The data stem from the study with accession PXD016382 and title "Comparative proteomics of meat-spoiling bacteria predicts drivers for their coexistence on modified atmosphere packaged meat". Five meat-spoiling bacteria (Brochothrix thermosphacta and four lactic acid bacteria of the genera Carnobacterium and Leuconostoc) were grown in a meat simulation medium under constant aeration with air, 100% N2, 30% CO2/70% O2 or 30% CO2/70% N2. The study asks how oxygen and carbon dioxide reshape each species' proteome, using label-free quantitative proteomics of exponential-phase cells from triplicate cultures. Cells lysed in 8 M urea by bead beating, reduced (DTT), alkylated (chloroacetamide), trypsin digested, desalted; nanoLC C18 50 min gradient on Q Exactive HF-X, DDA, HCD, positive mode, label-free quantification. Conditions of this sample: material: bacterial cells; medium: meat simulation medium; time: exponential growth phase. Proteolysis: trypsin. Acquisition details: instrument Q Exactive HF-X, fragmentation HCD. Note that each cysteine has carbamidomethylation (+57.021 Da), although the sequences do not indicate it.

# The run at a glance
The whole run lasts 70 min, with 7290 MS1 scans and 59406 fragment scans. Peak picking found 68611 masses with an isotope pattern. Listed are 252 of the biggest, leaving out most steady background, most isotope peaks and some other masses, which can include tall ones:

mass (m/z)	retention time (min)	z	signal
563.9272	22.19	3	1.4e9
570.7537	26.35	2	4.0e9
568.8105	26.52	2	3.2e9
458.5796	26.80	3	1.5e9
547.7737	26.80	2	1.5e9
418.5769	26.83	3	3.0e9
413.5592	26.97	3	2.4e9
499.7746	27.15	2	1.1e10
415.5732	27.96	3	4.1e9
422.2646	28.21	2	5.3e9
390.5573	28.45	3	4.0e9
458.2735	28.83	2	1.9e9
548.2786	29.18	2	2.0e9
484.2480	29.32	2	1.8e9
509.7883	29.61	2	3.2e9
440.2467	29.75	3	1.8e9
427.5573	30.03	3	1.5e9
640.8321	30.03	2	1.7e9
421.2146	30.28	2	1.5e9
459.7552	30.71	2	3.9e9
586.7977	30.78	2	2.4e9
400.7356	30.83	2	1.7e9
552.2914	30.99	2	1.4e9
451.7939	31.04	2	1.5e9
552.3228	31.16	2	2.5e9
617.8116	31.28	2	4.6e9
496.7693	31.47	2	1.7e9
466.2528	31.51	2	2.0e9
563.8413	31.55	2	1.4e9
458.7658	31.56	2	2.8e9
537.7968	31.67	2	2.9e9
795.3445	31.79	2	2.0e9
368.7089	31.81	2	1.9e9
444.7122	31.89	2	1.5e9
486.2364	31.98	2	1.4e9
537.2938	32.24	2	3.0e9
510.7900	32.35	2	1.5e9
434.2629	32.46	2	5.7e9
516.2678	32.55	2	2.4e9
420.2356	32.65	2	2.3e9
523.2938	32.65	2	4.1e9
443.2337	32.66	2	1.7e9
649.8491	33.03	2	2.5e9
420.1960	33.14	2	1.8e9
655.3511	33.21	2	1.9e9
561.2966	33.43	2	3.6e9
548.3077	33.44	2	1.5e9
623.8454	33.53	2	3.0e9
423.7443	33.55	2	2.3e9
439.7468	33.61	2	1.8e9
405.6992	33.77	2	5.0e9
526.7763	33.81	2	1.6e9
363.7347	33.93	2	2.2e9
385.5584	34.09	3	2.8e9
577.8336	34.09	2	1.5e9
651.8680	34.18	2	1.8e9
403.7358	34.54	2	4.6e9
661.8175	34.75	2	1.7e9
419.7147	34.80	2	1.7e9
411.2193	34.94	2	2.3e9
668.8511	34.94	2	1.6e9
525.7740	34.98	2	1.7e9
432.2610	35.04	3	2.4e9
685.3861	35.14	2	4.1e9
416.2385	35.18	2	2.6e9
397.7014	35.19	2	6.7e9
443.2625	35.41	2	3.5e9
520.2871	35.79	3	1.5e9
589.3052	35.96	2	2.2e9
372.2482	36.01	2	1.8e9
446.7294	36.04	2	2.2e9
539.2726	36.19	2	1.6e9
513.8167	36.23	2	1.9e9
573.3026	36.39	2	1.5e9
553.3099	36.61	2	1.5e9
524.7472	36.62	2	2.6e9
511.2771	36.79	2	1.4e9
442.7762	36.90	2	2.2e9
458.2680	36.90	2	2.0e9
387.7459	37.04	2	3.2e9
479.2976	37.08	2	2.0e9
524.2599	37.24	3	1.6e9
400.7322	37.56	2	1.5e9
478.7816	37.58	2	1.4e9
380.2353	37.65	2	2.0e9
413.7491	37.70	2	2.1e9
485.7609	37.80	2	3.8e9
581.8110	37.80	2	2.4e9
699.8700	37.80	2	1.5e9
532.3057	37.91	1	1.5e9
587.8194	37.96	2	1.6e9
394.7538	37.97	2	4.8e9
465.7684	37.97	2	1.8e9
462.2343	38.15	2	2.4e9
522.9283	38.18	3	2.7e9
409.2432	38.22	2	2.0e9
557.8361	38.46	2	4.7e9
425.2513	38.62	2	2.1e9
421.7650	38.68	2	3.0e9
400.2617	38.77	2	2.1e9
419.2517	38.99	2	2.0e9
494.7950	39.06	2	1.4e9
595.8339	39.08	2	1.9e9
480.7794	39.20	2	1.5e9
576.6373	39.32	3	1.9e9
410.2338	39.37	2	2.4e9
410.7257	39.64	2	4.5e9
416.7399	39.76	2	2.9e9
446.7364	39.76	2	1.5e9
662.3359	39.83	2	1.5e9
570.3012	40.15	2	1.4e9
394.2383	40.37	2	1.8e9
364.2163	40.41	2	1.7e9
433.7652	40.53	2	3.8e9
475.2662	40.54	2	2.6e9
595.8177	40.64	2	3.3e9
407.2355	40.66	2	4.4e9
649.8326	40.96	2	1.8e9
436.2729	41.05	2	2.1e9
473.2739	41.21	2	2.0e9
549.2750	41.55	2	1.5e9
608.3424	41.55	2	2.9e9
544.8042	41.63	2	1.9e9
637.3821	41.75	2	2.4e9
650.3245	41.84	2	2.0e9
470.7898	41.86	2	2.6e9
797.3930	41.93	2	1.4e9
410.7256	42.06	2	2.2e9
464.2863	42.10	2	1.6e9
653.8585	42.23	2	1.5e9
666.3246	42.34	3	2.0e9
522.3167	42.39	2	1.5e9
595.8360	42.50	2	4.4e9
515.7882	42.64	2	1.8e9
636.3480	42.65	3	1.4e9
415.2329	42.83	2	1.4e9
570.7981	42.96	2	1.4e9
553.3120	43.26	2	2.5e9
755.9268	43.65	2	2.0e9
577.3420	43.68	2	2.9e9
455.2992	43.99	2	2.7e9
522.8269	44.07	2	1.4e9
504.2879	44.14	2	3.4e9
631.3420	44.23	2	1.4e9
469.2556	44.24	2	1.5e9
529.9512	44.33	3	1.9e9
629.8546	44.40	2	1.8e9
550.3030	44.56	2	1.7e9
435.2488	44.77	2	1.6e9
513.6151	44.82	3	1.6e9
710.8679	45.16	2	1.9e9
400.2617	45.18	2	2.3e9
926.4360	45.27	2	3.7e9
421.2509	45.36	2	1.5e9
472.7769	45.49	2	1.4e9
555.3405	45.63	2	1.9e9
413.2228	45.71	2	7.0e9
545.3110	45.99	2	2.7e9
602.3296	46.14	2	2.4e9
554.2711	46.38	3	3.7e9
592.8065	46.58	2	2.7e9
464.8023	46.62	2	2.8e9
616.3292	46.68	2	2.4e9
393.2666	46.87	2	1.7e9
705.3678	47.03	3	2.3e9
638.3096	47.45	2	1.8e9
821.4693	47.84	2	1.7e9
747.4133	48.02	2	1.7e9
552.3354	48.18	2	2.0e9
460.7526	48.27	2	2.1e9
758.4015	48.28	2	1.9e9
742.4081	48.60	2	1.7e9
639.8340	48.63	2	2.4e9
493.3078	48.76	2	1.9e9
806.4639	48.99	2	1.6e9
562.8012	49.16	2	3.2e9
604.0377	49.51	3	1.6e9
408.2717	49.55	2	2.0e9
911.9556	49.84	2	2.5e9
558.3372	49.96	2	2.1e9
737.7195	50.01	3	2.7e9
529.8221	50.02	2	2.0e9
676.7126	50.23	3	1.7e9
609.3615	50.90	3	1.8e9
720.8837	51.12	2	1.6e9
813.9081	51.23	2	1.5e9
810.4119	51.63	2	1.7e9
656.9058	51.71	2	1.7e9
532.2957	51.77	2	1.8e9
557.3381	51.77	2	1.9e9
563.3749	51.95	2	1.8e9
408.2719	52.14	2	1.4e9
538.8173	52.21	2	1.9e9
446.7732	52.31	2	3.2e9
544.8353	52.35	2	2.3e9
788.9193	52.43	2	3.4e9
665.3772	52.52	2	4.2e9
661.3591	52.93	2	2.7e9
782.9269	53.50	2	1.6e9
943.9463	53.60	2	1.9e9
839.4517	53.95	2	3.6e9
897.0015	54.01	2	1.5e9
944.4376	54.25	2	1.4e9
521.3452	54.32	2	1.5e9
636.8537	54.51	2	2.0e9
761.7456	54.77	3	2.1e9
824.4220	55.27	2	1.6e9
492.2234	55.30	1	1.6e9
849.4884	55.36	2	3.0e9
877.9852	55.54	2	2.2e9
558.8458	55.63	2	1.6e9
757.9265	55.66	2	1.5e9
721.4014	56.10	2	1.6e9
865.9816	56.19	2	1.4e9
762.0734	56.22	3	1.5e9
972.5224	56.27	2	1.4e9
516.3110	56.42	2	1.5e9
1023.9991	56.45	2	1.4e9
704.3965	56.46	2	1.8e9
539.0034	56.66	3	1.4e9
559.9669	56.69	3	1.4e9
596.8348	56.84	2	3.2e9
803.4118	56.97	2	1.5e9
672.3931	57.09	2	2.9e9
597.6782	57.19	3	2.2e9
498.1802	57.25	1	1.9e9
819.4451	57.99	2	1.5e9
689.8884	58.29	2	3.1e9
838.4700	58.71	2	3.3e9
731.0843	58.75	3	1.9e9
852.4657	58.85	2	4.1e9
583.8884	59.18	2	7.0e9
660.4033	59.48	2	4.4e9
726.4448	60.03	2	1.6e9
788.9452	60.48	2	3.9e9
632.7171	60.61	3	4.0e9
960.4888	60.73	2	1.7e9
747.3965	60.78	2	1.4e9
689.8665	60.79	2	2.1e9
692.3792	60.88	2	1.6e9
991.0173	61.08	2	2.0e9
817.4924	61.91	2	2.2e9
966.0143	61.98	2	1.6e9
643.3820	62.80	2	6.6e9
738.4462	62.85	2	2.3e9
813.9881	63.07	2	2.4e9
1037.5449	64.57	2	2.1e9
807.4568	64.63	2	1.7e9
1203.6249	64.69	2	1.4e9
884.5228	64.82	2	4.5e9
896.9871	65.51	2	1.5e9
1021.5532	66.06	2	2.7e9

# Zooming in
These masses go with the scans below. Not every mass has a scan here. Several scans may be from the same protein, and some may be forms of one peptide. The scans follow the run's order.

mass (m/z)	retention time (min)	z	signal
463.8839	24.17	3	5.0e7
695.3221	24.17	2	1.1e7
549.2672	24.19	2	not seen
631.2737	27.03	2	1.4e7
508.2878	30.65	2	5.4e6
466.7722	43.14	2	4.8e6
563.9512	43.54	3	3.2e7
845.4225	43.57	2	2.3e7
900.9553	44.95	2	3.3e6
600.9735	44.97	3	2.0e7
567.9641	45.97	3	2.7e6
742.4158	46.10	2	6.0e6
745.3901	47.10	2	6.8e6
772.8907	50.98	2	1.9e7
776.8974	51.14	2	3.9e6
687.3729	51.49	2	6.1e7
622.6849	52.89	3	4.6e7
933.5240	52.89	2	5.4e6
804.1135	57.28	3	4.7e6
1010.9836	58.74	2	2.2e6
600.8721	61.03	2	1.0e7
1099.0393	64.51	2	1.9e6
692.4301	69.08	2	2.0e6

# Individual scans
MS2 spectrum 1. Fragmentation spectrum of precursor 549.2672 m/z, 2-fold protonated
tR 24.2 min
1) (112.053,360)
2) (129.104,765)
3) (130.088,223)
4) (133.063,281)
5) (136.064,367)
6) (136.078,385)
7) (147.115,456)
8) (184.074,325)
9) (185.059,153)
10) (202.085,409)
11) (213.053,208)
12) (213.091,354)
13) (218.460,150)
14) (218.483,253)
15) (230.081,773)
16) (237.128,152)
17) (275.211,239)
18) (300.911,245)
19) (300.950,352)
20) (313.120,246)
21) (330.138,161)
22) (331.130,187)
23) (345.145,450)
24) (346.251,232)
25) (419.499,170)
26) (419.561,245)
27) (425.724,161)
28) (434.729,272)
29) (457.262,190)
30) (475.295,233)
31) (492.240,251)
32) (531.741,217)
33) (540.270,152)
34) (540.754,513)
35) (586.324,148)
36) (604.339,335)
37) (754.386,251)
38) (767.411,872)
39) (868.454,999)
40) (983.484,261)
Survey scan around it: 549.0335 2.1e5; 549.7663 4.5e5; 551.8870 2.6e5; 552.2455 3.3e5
What each peak is: 129.10 (y1-H2O); 130.09 (y1-NH3); 136.08 (imm(Y)); 147.12 (y1); 202.09 (a2); 213.05 (b2-NH3); 230.08 (b2); 275.21 (y2); 313.12 (b3-H2O); 331.13 (b3); 346.25 (y3); 425.72 (y7-H2O^2); 434.73 (y7^2); 475.30 (y4); 492.24 (y8^2); 540.75 (precursor-NH3^2); 586.32 (y5-H2O); 604.34 (y5); 767.41 (y6); 868.45 (y7); 983.48 (y8)
Peptide: NDTYEEAKK (prob. 99%)
From: Stage 0 sporulation protein (CNY62_06090, A0A1D2JYR3)

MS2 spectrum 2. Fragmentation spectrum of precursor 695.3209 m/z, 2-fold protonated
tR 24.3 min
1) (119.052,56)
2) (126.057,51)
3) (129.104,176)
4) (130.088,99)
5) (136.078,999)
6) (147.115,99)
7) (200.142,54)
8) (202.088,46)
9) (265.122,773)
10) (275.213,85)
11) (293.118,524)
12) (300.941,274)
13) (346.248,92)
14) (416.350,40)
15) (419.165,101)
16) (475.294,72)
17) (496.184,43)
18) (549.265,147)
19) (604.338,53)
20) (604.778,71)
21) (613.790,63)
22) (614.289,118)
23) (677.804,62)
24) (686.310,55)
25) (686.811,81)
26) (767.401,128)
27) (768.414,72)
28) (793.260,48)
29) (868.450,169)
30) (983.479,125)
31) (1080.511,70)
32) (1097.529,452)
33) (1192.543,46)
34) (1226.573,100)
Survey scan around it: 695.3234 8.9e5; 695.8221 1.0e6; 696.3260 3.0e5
Against scan 1, this peptide measures about 292.11 Da heavier. The peaks in common include that scan's y1, y2, y3, y4, y5, y6, y7 and y8.
What each peak is: 129.10 (y1-H2O); 130.09 (y1-NH3); 136.08 (imm(Y)); 147.12 (y1); 200.14 (internal-AK); 265.12 (a2); 275.21 (y2); 293.12 (b2); 346.25 (y3); 475.29 (y4); 549.27 (y9^2); 604.34 (y5); 604.78 (y10-H2O^2); 613.79 (y10^2); 686.31 (precursor-H2O^2); 686.81 (precursor-NH3^2); 767.40 (y6); 868.45 (y7); 983.48 (y8); 1080.51 (y9-NH3); 1097.53 (y9); 1226.57 (y10)
Peptide: YENDTYEEAKK (prob. 99%)
From: Stage 0 sporulation protein (CNY62_06090, A0A1D2JYR3)

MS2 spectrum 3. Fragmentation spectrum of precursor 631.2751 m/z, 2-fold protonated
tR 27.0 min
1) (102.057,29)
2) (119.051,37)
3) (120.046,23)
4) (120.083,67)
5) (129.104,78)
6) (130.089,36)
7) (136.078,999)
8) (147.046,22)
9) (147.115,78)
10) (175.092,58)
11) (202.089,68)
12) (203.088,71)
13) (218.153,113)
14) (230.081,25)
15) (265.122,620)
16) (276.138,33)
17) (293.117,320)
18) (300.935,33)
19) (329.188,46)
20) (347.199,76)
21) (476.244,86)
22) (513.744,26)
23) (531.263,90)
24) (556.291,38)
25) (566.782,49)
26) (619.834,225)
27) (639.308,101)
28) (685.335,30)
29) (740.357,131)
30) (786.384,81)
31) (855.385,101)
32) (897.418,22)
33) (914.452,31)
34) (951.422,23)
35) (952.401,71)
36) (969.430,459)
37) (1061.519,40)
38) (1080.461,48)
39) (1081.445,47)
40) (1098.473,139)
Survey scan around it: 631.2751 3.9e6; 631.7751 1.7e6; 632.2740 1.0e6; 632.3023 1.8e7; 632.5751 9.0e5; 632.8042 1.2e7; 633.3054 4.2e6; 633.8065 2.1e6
Against scan 2, the neutral mass is about 128.09 Da lighter. Shared peaks include scan 2's b2 and y1. Shifted by that mass: scan 2's y3 to 218.15 (y2 here), y4 to 347.20 (y3 here), y5 to 476.24 (y4 here), y6 to 639.31 (y5 here), y7 to 740.36 (y6 here).
What each peak is: 102.06 (imm(E)); 129.10 (y1-H2O); 130.09 (y1-NH3); 136.08 (imm(Y)); 147.12 (y1); 218.15 (y2); 230.08 (internal-ND); 265.12 (a2); 293.12 (b2); 329.19 (y3-H2O); 347.20 (y3); 476.24 (y4); 639.31 (y5); 740.36 (y6); 855.39 (y7); 951.42 (y8-H2O); 952.40 (y8-NH3); 969.43 (y8); 1080.46 (y9-H2O); 1081.45 (y9-NH3); 1098.47 (y9)
Peptide: YENDTYEEAK (prob. 99%)
From: Stage 0 sporulation protein (CNY62_06090, A0A1D2JYR3)

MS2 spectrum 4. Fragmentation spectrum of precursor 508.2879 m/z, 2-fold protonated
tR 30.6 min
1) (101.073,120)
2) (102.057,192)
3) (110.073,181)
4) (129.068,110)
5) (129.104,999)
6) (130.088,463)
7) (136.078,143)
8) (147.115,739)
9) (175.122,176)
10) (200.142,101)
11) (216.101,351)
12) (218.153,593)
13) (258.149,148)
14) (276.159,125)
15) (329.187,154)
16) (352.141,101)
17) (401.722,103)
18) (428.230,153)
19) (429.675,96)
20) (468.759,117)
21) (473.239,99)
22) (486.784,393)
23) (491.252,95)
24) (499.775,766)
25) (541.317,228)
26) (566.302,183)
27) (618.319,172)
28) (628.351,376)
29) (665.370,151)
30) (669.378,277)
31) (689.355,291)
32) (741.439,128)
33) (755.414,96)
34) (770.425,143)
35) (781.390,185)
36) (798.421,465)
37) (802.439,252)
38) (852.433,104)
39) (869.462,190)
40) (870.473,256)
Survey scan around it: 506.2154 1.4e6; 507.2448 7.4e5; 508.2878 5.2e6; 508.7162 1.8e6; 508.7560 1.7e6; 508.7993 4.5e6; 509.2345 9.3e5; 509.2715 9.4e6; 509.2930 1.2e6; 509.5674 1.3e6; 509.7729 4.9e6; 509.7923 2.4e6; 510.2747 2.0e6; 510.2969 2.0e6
What each peak is: 101.07 (a1); 102.06 (imm(E)); 129.10 (y1-H2O); 130.09 (y1-NH3); 147.12 (y1); 200.14 (y2-H2O); 218.15 (y2); 329.19 (y3-H2O); 428.23 (internal-GVRD); 499.78 (precursor-NH3^2); 669.38 (b6); 770.43 (a7); 781.39 (b7-NH3); 798.42 (b7); 852.43 (b8-NH3); 869.46 (b8); 870.47 (y8-NH3)
Peptide: QIGVRDEAK (prob. 99%)
From: Stage 0 sporulation protein (CNY62_06090, A0A1D2JYR3)

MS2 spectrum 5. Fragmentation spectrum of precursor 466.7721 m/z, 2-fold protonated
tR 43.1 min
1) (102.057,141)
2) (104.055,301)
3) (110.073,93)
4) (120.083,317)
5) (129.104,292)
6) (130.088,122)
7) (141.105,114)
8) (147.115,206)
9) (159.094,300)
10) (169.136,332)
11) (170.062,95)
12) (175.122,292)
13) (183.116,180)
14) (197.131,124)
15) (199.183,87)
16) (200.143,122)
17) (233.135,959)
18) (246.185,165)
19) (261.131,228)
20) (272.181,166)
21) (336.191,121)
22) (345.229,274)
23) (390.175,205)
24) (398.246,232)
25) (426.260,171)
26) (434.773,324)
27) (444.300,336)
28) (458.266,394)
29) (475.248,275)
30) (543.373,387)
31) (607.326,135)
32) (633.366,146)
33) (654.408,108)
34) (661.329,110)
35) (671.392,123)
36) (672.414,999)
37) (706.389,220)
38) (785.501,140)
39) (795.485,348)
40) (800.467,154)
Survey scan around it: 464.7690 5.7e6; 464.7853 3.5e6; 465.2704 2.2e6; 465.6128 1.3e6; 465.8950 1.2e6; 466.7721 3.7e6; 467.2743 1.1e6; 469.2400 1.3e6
What each peak is: 102.06 (imm(E)); 104.06 (imm(M)); 175.12 (y1); 197.13 (b2-CH4SO); 233.14 (a2); 261.13 (b2); 345.23 (y3); 390.18 (b3); 434.77 (precursor-CH4SO^2); 444.30 (y4); 543.37 (y5); 654.41 (y6-H2O); 672.41 (y6); 785.50 (y7)
Peptide: M[+15.9949]IEVVGIR (prob. 99%)
From: Stage 0 sporulation protein (CNY62_06090, A0A1D2JYR3)

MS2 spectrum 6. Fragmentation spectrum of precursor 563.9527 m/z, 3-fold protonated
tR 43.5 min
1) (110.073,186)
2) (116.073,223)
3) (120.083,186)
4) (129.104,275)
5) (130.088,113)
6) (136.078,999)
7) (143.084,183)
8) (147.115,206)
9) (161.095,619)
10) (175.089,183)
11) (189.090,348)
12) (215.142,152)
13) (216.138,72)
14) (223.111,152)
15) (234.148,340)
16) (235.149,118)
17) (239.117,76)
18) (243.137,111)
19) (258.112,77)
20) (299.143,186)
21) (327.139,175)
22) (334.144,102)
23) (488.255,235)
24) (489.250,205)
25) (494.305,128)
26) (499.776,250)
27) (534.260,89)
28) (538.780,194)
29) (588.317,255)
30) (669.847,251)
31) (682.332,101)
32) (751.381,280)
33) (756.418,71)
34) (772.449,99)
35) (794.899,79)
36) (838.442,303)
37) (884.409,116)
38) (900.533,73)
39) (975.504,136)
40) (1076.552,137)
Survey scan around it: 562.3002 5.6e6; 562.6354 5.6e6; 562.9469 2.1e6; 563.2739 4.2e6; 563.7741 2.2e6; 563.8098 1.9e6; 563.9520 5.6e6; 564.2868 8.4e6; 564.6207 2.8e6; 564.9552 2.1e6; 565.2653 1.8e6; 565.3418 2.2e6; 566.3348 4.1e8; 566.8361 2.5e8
What each peak is: 110.07 (imm(H)); 120.08 (imm(F)); 129.10 (y1-H2O); 130.09 (y1-NH3); 136.08 (imm(Y)); 147.12 (y1); 161.10 (a2); 189.09 (b2); 216.14 (y2-H2O); 234.15 (y2); 239.12 (internal-TH); 299.14 (internal-YY-CO); 327.14 (internal-YY); 334.14 (b3-H2O); 488.26 (y9^2); 494.31 (y4); 538.78 (y10^2); 588.32 (y11^2); 669.85 (y12^2); 751.38 (y13^2); 794.90 (y14^2); 838.44 (y8); 975.50 (y9); 1076.55 (y10)
Peptide: TSYYVTHGTADFLSK (prob. 99%)
From: Monooxygenase (BTBSAS_90075, A0A1D2KYR8)

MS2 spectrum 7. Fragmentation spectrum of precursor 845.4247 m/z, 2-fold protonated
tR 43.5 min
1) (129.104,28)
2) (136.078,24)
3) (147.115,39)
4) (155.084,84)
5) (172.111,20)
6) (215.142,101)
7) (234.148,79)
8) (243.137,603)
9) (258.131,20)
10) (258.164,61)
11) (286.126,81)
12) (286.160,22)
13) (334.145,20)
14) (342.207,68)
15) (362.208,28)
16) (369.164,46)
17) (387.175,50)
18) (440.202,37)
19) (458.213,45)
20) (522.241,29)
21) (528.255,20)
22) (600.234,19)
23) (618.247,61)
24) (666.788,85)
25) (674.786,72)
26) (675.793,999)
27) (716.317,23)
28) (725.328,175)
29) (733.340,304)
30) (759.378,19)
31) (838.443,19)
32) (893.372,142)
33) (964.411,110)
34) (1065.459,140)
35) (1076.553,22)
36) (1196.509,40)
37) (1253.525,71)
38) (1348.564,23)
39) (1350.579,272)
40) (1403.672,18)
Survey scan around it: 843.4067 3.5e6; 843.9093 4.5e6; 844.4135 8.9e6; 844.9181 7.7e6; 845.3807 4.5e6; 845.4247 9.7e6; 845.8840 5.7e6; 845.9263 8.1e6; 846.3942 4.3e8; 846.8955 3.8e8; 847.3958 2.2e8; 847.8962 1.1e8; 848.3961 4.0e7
Same neutral mass as scan 6, at another charge and at about the same time. Recurring here: scan 6's y1, y2, y8 and y10.
What each peak is: 129.10 (y1-H2O); 136.08 (imm(Y)); 147.12 (y1); 234.15 (y2); 334.15 (b3-H2O); 838.44 (y8); 1076.55 (y10)
Peptide: TSYYVTHGTADFLSK (prob. 90%)
From: Monooxygenase (BTBSAS_90075, A0A1D2KYR8)
Probably mixed in: LEVPGMTACPNCGASK [z=2] - 243.14 (b2); 342.21 (b3); 362.21 (y4); 522.24 (y5); 733.34 (y7); 893.37 (y8); 964.41 (y9); 1065.46 (y10); 1196.51 (y11); 1253.53 (y12); 1350.58 (y13)

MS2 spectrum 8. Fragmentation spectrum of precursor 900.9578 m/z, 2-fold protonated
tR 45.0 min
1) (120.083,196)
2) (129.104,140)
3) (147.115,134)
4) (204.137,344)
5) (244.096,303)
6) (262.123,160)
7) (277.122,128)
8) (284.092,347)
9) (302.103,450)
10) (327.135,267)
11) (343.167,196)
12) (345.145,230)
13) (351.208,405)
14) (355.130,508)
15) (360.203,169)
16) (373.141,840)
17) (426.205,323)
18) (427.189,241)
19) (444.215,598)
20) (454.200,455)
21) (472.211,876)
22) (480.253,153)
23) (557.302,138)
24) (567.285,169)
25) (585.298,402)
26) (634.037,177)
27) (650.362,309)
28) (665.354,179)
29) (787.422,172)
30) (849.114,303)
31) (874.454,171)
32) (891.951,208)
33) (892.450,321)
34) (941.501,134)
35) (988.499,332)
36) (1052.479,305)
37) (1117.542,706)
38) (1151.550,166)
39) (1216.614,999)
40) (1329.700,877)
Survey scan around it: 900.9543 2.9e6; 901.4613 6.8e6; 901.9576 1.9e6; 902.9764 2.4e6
What each peak is: 120.08 (imm(F)); 129.10 (y1-H2O); 147.12 (y1); 204.14 (y2); 244.10 (internal-EN); 277.12 (internal-EF); 284.09 (b3-H2O); 302.10 (b3); 343.17 (internal-VEN); 345.15 (a4); 351.21 (y3); 355.13 (b4-H2O); 373.14 (b4); 444.22 (a5); 454.20 (b5-H2O); 472.21 (b5); 480.25 (y4); 557.30 (a6); 567.29 (b6-H2O); 585.30 (b6); 650.36 (y6); 665.35 (y12^2); 787.42 (y7); 874.45 (y8); 891.95 (precursor-H2O^2); 892.45 (precursor-NH3^2); 988.50 (y9); 1117.54 (y10); 1151.55 (b11); 1216.61 (y11); 1329.70 (y12)
Peptide: EGDAVIVENSHGLEFGK (prob. 99%)
From: Stage 0 sporulation protein (CNY62_06090, A0A1D2JYR3)

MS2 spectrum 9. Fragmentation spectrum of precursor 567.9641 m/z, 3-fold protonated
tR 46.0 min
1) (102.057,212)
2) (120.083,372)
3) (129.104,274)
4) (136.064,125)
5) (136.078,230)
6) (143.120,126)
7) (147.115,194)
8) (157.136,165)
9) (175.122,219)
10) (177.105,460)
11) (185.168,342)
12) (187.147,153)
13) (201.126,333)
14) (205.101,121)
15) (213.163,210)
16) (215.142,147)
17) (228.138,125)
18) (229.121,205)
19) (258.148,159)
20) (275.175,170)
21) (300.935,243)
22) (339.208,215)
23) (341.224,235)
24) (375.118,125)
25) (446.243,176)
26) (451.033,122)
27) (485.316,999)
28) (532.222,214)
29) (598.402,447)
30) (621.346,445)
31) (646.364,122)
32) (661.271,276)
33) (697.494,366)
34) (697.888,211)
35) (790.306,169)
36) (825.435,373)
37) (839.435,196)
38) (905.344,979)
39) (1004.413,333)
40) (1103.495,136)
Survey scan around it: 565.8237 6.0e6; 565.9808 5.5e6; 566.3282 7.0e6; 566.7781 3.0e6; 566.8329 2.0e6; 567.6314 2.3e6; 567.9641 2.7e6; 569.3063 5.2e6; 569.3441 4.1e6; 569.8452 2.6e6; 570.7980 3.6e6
What each peak is: 102.06 (imm(E)); 129.10 (y1-H2O); 147.12 (y1); 258.15 (y2-NH3); 275.18 (y2); 339.21 (internal-PLQ); 485.32 (y4); 532.22 (b4); 598.40 (y5); 661.27 (b5); 790.31 (b6); 905.34 (b7); 1004.41 (b8); 1103.50 (b9)
Peptide: REMDEEDVVLPLQK with an M+1 precursor (prob. 99%)
From: Stage 0 sporulation protein (CNY62_06090, A0A1D2JYR3)

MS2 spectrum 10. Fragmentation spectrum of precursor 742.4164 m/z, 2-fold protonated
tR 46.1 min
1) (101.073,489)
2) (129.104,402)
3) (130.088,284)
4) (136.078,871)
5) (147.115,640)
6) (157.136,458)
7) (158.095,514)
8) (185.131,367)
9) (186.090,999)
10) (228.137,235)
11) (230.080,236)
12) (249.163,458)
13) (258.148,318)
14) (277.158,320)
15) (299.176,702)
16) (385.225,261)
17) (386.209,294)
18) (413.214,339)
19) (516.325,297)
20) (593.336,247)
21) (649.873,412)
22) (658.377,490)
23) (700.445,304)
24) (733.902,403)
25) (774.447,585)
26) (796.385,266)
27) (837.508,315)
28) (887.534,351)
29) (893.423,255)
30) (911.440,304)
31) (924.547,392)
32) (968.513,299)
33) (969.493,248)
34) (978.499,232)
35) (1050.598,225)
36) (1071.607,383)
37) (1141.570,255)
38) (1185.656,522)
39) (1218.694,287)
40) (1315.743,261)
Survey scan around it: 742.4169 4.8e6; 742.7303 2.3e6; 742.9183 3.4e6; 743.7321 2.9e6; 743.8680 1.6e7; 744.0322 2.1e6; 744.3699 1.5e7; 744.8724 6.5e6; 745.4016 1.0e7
What each peak is: 101.07 (imm(Q)); 129.10 (y1-H2O); 130.09 (y1-NH3); 147.12 (y1); 158.10 (a2); 186.09 (b2); 228.14 (internal-LN); 258.15 (y2-NH3); 299.18 (b3); 385.23 (y3-H2O); 386.21 (y3-NH3); 516.33 (y4); 593.34 (y10^2); 649.87 (y11^2); 700.45 (y6); 733.90 (precursor-NH3^2); 837.51 (y7); 924.55 (y8); 968.51 (b9); 1071.61 (y9); 1185.66 (y10)
Peptide: NALNFSHALLQQK (prob. 99%)
From: rRNA methyltransferase (CNY62_11485, A0A1D2KW20)
Probably mixed in: LAQSEGHTSPPAYLNEGTLLK [z=3] - 185.13 (b2); 774.45 (y7); 887.53 (y8); 911.44 (b9); 1050.60 (y9); 1218.69 (y11); 1315.74 (y12)

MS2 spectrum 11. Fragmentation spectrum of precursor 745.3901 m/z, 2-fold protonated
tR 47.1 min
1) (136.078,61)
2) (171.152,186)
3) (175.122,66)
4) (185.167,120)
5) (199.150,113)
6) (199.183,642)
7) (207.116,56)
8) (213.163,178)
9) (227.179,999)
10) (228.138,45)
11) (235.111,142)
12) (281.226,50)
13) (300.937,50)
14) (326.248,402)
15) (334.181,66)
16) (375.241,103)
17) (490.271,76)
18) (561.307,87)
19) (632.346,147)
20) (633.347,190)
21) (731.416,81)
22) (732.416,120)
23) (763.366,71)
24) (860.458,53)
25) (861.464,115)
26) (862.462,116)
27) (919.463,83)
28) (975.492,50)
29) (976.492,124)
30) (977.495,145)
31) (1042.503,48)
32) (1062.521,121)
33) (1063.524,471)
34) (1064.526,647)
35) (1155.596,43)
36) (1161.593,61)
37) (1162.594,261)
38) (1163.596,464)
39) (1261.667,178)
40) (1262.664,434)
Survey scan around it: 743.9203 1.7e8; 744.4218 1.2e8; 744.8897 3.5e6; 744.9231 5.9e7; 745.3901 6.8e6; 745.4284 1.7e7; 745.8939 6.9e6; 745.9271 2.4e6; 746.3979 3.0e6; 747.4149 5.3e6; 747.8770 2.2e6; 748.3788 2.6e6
What each peak is: 136.08 (imm(Y)); 207.12 (a2); 235.11 (b2); 334.18 (b3); 490.27 (y4); 561.31 (b5); 1042.50 (y8); 1155.60 (y9)
Peptide: YAVLNYQFTNQK with an M+1 precursor (prob. 75%)
From: rRNA methyltransferase (CNY62_11485, A0A1D2KW20), if the peptide is right

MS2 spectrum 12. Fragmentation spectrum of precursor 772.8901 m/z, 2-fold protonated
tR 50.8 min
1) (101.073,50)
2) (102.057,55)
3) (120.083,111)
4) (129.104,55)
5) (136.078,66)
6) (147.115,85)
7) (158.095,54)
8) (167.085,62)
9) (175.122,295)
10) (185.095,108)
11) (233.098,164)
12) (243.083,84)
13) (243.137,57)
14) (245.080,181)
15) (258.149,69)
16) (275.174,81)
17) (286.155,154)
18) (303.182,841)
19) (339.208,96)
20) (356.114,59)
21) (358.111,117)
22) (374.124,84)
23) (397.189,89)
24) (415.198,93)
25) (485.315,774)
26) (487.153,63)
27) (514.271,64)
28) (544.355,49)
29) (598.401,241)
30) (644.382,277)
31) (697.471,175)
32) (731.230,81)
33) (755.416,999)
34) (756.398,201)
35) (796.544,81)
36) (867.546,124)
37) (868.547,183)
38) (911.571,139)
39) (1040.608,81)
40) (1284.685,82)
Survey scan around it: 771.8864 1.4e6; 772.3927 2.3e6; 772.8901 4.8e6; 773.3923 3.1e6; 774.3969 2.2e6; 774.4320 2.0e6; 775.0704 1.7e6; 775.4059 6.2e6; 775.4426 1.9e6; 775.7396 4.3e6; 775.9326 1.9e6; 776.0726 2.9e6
What each peak is: 101.07 (imm(Q)); 102.06 (a1); 129.10 (y1-H2O); 147.12 (y1); 233.10 (a2); 243.08 (b2-H2O); 258.15 (y2-NH3); 275.17 (y2); 339.21 (internal-PLQ); 356.11 (internal-DEE-H2O); 358.11 (b3-H2O); 374.12 (internal-DEE); 485.32 (y4); 487.15 (b4-H2O); 598.40 (y5); 697.47 (y6); 731.23 (b6-H2O); 796.54 (y7); 911.57 (y8); 1040.61 (y9); 1284.69 (y11)
Peptide: EMDEEDVVLPLQK (prob. 99%)
From: Stage 0 sporulation protein (CNY62_06090, A0A1D2JYR3)

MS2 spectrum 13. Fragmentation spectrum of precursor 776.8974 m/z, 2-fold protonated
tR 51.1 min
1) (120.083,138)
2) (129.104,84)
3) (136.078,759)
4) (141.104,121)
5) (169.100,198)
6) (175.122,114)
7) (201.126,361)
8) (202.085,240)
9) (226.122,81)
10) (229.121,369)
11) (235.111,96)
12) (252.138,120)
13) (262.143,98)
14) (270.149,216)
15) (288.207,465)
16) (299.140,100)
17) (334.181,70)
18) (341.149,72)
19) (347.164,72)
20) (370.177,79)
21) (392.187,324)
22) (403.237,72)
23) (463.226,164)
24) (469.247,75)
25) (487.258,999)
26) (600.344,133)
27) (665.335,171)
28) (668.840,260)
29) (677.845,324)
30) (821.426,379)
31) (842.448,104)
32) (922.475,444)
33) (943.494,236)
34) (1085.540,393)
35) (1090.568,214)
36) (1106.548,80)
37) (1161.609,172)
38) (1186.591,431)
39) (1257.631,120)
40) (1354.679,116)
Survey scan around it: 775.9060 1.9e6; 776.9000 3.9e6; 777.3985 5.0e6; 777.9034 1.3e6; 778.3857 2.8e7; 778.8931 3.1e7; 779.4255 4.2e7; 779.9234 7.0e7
What each peak is: 120.08 (imm(F)); 129.10 (y1-H2O); 136.08 (imm(Y)); 201.13 (a2); 226.12 (internal-PQ); 229.12 (b2); 235.11 (internal-YA); 262.14 (y2); 341.15 (internal-PQD); 392.19 (b3); 463.23 (b4); 469.25 (y4-H2O); 487.26 (y4); 600.34 (y5); 842.45 (y7); 943.49 (y8); 1090.57 (y9); 1161.61 (y10)
Peptide: DLYAFTNQLPQDK (prob. 99%)
From: rRNA methyltransferase (CNY62_11485, A0A1D2KW20)

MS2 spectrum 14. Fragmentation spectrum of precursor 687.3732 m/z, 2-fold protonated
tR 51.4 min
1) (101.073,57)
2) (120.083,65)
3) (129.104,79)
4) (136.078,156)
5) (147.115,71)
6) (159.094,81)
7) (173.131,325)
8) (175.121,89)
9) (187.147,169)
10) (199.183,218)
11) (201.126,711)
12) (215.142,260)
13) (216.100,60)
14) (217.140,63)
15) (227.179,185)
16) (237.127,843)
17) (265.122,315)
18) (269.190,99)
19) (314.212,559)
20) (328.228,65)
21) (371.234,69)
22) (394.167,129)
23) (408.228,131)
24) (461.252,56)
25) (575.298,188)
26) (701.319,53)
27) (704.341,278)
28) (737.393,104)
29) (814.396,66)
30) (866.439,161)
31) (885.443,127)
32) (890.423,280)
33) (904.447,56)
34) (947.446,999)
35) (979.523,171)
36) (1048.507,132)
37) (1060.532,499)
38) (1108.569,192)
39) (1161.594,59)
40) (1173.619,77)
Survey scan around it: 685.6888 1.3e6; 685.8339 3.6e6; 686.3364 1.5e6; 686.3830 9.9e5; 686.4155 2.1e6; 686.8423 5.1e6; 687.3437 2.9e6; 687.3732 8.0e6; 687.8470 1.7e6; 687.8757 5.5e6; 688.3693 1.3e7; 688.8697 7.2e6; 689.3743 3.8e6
What each peak is: 101.07 (imm(Q)); 159.09 (imm(W)); 173.13 (a2); 175.12 (y1); 199.18 (internal-LI-CO); 201.13 (b2); 216.10 (internal-SQ); 227.18 (internal-LI); 314.21 (b3); 461.25 (y4); 575.30 (y5); 704.34 (y6); 890.42 (y7); 947.45 (y8); 1060.53 (y9); 1173.62 (y10)
Peptide: SLILGWENSQAR (prob. 99%)
From: Monooxygenase (BTBSAS_90075, A0A1D2KYR8)

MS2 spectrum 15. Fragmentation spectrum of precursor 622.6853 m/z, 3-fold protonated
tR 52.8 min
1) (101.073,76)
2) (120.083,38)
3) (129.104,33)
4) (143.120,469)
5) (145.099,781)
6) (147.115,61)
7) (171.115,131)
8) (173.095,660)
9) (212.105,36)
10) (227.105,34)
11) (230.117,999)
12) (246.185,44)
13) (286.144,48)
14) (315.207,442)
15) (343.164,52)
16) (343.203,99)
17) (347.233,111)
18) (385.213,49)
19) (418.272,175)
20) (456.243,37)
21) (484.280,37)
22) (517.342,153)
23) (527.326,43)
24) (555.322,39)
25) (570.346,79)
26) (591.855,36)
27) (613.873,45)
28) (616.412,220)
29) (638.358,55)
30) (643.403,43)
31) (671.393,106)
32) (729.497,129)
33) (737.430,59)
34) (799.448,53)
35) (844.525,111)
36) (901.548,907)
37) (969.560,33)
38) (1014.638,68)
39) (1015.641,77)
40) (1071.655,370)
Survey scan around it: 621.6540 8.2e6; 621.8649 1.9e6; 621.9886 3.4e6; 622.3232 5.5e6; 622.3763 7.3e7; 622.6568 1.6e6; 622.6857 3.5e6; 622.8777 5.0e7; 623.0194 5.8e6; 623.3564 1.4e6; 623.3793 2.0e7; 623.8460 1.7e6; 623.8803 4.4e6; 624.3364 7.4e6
What each peak is: 120.08 (imm(F)); 129.10 (y1-H2O); 147.12 (y1); 570.35 (b5); 671.39 (b6); 799.45 (y7)
Peptide: RIVSNTPEGLTYLAFGK (prob. 90%)
From: Monooxygenase (BTBSAS_90075, A0A1D2KYR8)

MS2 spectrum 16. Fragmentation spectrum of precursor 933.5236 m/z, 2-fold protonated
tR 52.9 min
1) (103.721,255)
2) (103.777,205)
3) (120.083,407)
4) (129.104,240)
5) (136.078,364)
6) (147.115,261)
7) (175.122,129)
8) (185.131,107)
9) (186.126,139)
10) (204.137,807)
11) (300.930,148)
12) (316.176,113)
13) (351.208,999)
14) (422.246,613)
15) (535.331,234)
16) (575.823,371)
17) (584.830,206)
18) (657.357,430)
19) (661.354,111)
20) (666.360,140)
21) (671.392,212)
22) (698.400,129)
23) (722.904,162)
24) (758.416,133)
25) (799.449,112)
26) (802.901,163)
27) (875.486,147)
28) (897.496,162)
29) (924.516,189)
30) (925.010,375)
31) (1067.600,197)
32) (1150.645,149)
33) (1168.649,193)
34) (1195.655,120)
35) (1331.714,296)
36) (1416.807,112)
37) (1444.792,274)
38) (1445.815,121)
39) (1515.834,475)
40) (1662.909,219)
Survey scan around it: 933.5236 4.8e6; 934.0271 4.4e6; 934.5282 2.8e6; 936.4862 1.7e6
The same neutral mass as scan 15, in a different charge state and at about the same time. Recurring here: that scan's b6, y1 and y7.
What each peak is: 120.08 (imm(F)); 129.10 (y1-H2O); 136.08 (imm(Y)); 147.12 (y1); 185.13 (internal-LA); 186.13 (y2-H2O); 204.14 (y2); 351.21 (y3); 422.25 (y4); 535.33 (y5); 575.82 (b11-H2O^2); 584.83 (b11^2); 657.36 (b12-H2O^2); 666.36 (b12^2); 671.39 (b6); 698.40 (y6); 722.90 (b13^2); 758.42 (b14^2); 799.45 (y7); 897.50 (b8); 924.52 (precursor-H2O^2); 925.01 (precursor-NH3^2); 1067.60 (b10); 1150.65 (b11-H2O); 1168.65 (b11); 1195.66 (y11); 1331.71 (b12); 1416.81 (a13); 1444.79 (b13); 1515.83 (b14); 1662.91 (b15)
Peptide: RIVSNTPEGLTYLAFGK (prob. 99%)
From: Monooxygenase (BTBSAS_90075, A0A1D2KYR8)

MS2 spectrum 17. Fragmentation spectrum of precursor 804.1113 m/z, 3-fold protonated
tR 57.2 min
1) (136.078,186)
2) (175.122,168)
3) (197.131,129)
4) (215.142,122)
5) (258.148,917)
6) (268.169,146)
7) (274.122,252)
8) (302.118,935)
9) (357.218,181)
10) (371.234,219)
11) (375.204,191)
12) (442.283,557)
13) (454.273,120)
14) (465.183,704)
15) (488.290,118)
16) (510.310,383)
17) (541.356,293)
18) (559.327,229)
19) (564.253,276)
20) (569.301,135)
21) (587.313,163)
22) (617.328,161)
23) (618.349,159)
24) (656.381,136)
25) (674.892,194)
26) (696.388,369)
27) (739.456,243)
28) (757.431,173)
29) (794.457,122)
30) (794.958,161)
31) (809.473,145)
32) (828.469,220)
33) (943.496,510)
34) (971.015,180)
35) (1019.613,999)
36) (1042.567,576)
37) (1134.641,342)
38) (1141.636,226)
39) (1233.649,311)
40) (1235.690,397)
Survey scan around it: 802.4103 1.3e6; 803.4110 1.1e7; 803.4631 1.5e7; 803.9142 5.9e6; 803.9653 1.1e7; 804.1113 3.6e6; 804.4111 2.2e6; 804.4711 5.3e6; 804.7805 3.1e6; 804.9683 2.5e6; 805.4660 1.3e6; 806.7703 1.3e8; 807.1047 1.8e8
What each peak is: 136.08 (imm(Y)); 197.13 (b2-H2O); 215.14 (b2); 268.17 (b3-H2O); 357.22 (b4); 617.33 (y12^2); 971.02 (y18^2); 1233.65 (y12)
Peptide: LTAAIFNLGYLPGGDKEITTTSK (prob. 60%)
From: rRNA methyltransferase (CNY62_11485, A0A1D2KW20), if the peptide is right
Probably mixed in: DWYVVDATDVPLGR [z=2] - 175.12 (y1); 302.12 (b2); 442.28 (y4); 465.18 (b3); 541.36 (y5); 564.25 (b4); 656.38 (y6); 757.43 (y7); 828.47 (y8); 943.50 (y9); 1042.57 (y10); 1141.64 (y11)

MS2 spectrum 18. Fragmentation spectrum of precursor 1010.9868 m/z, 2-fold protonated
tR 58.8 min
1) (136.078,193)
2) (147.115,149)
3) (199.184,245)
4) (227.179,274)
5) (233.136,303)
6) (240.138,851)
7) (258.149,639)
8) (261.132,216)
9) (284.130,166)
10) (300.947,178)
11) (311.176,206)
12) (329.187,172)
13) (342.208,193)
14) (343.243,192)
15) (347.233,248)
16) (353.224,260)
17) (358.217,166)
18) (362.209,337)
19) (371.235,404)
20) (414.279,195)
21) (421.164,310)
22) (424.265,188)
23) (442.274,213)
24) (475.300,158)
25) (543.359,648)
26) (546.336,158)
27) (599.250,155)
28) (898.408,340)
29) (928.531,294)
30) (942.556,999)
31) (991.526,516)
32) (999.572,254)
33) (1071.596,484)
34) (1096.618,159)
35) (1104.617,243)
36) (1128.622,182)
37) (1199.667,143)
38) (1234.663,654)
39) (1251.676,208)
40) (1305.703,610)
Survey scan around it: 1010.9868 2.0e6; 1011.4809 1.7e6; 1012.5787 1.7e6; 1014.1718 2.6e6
What each peak is: 147.12 (y1); 233.14 (a2); 261.13 (b2); 347.23 (y3); 421.16 (b3); 543.36 (y5); 991.53 (y9); 1104.62 (y10); 1234.66 (y11-NH3); 1251.68 (y11)
Peptide: M[+15.9949]LCCSTFLGDFEPVSIK with an M+1 precursor (prob. 90%)
From: Stage 0 sporulation protein (CNY62_06090, A0A1D2JYR3)

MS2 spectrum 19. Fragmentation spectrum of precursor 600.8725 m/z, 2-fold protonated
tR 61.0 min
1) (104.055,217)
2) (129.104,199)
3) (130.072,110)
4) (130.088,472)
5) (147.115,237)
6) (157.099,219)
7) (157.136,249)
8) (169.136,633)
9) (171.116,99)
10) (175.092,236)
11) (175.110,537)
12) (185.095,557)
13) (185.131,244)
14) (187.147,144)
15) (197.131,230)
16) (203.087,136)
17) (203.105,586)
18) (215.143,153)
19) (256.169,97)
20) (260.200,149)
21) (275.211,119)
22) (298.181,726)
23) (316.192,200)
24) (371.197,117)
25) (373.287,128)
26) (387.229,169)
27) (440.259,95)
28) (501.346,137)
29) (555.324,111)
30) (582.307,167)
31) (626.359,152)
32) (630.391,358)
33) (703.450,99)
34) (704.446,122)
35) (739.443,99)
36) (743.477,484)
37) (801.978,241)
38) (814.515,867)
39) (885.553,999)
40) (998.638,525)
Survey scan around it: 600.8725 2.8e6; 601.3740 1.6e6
What each peak is: 129.10 (y1-H2O); 130.09 (y1-NH3); 147.12 (y1); 157.14 (internal-LA-CO); 175.11 (a2); 185.10 (b2-H2O); 185.13 (internal-LA); 187.15 (internal-TL-CO); 197.13 (internal-TL-H2O); 203.11 (b2); 215.14 (internal-TL); 256.17 (internal-LAA); 260.20 (y2); 298.18 (b3-H2O); 316.19 (b3); 371.20 (internal-IEQ); 373.29 (y3); 387.23 (b4); 440.26 (b5-H2O); 501.35 (y4); 630.39 (y5); 743.48 (y6); 814.52 (y7); 885.55 (y8); 998.64 (y9)
Peptide: TTLAAIEQLLK (prob. 99%)
From: rRNA methyltransferase (CNY62_11485, A0A1D2KW20)

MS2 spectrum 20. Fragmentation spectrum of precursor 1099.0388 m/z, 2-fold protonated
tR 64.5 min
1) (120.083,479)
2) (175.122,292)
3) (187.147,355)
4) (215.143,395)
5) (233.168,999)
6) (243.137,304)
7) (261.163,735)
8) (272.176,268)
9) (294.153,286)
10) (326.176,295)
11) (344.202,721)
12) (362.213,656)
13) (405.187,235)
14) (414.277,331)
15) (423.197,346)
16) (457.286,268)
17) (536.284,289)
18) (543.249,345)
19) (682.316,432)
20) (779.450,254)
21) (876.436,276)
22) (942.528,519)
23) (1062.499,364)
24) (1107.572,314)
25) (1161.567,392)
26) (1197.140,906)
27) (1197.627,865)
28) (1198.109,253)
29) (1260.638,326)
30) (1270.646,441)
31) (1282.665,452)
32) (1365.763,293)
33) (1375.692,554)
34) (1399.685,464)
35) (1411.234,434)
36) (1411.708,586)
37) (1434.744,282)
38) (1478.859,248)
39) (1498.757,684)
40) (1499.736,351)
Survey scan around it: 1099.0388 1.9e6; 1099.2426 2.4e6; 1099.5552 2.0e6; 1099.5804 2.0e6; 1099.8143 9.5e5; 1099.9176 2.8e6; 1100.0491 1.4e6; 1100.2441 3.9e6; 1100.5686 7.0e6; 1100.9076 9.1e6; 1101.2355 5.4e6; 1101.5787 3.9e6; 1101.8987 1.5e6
What each peak is: 215.14 (a2); 243.14 (b2); 294.15 (y2); 405.19 (y3-H2O); 423.20 (y3); 536.28 (y4); 543.25 (b5); 682.32 (b7-NH3); 1107.57 (y9); 1270.65 (y10); 1399.69 (y11); 1498.76 (y12)
Peptide: LEDNAGVVEYSLEELIEM[+15.9949]K (prob. 90%)
From: Stage 0 sporulation protein (CNY62_06090, A0A1D2JYR3)

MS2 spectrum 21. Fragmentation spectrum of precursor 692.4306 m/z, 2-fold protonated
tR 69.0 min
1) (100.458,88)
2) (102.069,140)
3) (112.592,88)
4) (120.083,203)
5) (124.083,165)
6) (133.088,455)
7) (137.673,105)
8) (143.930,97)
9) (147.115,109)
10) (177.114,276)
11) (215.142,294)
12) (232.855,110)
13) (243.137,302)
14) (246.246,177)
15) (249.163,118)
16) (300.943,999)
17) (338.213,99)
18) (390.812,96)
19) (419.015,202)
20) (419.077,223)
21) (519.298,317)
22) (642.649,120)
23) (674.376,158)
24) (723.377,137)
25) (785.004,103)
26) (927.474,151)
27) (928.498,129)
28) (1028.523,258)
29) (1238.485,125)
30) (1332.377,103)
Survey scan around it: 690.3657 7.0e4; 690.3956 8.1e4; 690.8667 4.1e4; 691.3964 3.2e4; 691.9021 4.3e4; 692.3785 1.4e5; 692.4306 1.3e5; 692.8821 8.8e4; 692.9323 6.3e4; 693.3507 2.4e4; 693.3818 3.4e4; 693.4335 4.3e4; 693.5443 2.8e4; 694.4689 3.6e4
What each peak is: -
Peptide: unidentified

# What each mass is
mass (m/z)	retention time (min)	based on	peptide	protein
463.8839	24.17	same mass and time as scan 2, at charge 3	YENDTYEEAKK	Stage 0 sporulation protein (A0A1D2JYR3)
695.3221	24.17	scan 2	YENDTYEEAKK	Stage 0 sporulation protein (A0A1D2JYR3)
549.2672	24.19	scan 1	NDTYEEAKK	Stage 0 sporulation protein (A0A1D2JYR3)
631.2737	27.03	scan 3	YENDTYEEAK	Stage 0 sporulation protein (A0A1D2JYR3)
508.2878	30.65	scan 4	QIGVRDEAK	Stage 0 sporulation protein (A0A1D2JYR3)
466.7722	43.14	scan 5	M[+15.9949]IEVVGIR	Stage 0 sporulation protein (A0A1D2JYR3)
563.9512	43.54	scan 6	TSYYVTHGTADFLSK	Monooxygenase (A0A1D2KYR8)
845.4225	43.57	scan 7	TSYYVTHGTADFLSK	Monooxygenase (A0A1D2KYR8)
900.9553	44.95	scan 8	EGDAVIVENSHGLEFGK	Stage 0 sporulation protein (A0A1D2JYR3)
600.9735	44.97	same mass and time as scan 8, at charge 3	EGDAVIVENSHGLEFGK	Stage 0 sporulation protein (A0A1D2JYR3)
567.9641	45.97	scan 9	REMDEEDVVLPLQK with an M+1 precursor	Stage 0 sporulation protein (A0A1D2JYR3)
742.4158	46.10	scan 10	NALNFSHALLQQK	rRNA methyltransferase (A0A1D2KW20)
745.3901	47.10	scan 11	YAVLNYQFTNQK with an M+1 precursor (uncertain)	rRNA methyltransferase (A0A1D2KW20), if the peptide is right
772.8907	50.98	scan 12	EMDEEDVVLPLQK	Stage 0 sporulation protein (A0A1D2JYR3)
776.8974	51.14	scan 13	DLYAFTNQLPQDK	rRNA methyltransferase (A0A1D2KW20)
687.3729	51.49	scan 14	SLILGWENSQAR	Monooxygenase (A0A1D2KYR8)
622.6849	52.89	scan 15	RIVSNTPEGLTYLAFGK	Monooxygenase (A0A1D2KYR8)
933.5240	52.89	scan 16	RIVSNTPEGLTYLAFGK	Monooxygenase (A0A1D2KYR8)
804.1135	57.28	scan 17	LTAAIFNLGYLPGGDKEITTTSK (uncertain)	rRNA methyltransferase (A0A1D2KW20), if the peptide is right
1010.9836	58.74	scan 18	M[+15.9949]LCCSTFLGDFEPVSIK with an M+1 precursor	Stage 0 sporulation protein (A0A1D2JYR3)
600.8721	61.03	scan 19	TTLAAIEQLLK	rRNA methyltransferase (A0A1D2KW20)
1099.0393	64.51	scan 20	LEDNAGVVEYSLEELIEM[+15.9949]K	Stage 0 sporulation protein (A0A1D2JYR3)
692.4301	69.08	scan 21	not assigned	-

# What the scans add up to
- Scans 1, 2, 3, 4, 5, 8, 9, 12, 18 and 20: 10 peptides of Stage 0 sporulation protein (CNY62_06090, A0A1D2JYR3). These scans cover residues 1-8, 27-43, 49-62, 145-153, 164-180, 207-217 and 249-267 of its 271 residues.
- Scans 6, 7, 14, 15 and 16: 3 peptides of Monooxygenase (BTBSAS_90075, A0A1D2KYR8). These scans cover residues 2-16, 90-106 and 114-125 of its 169 residues.
- Scans 10, 13 and 19: 3 peptides of rRNA methyltransferase (CNY62_11485, A0A1D2KW20). These scans cover residues 5-17, 120-130 and 155-167 of its 191 residues. Scans 11 and 17 may belong here too.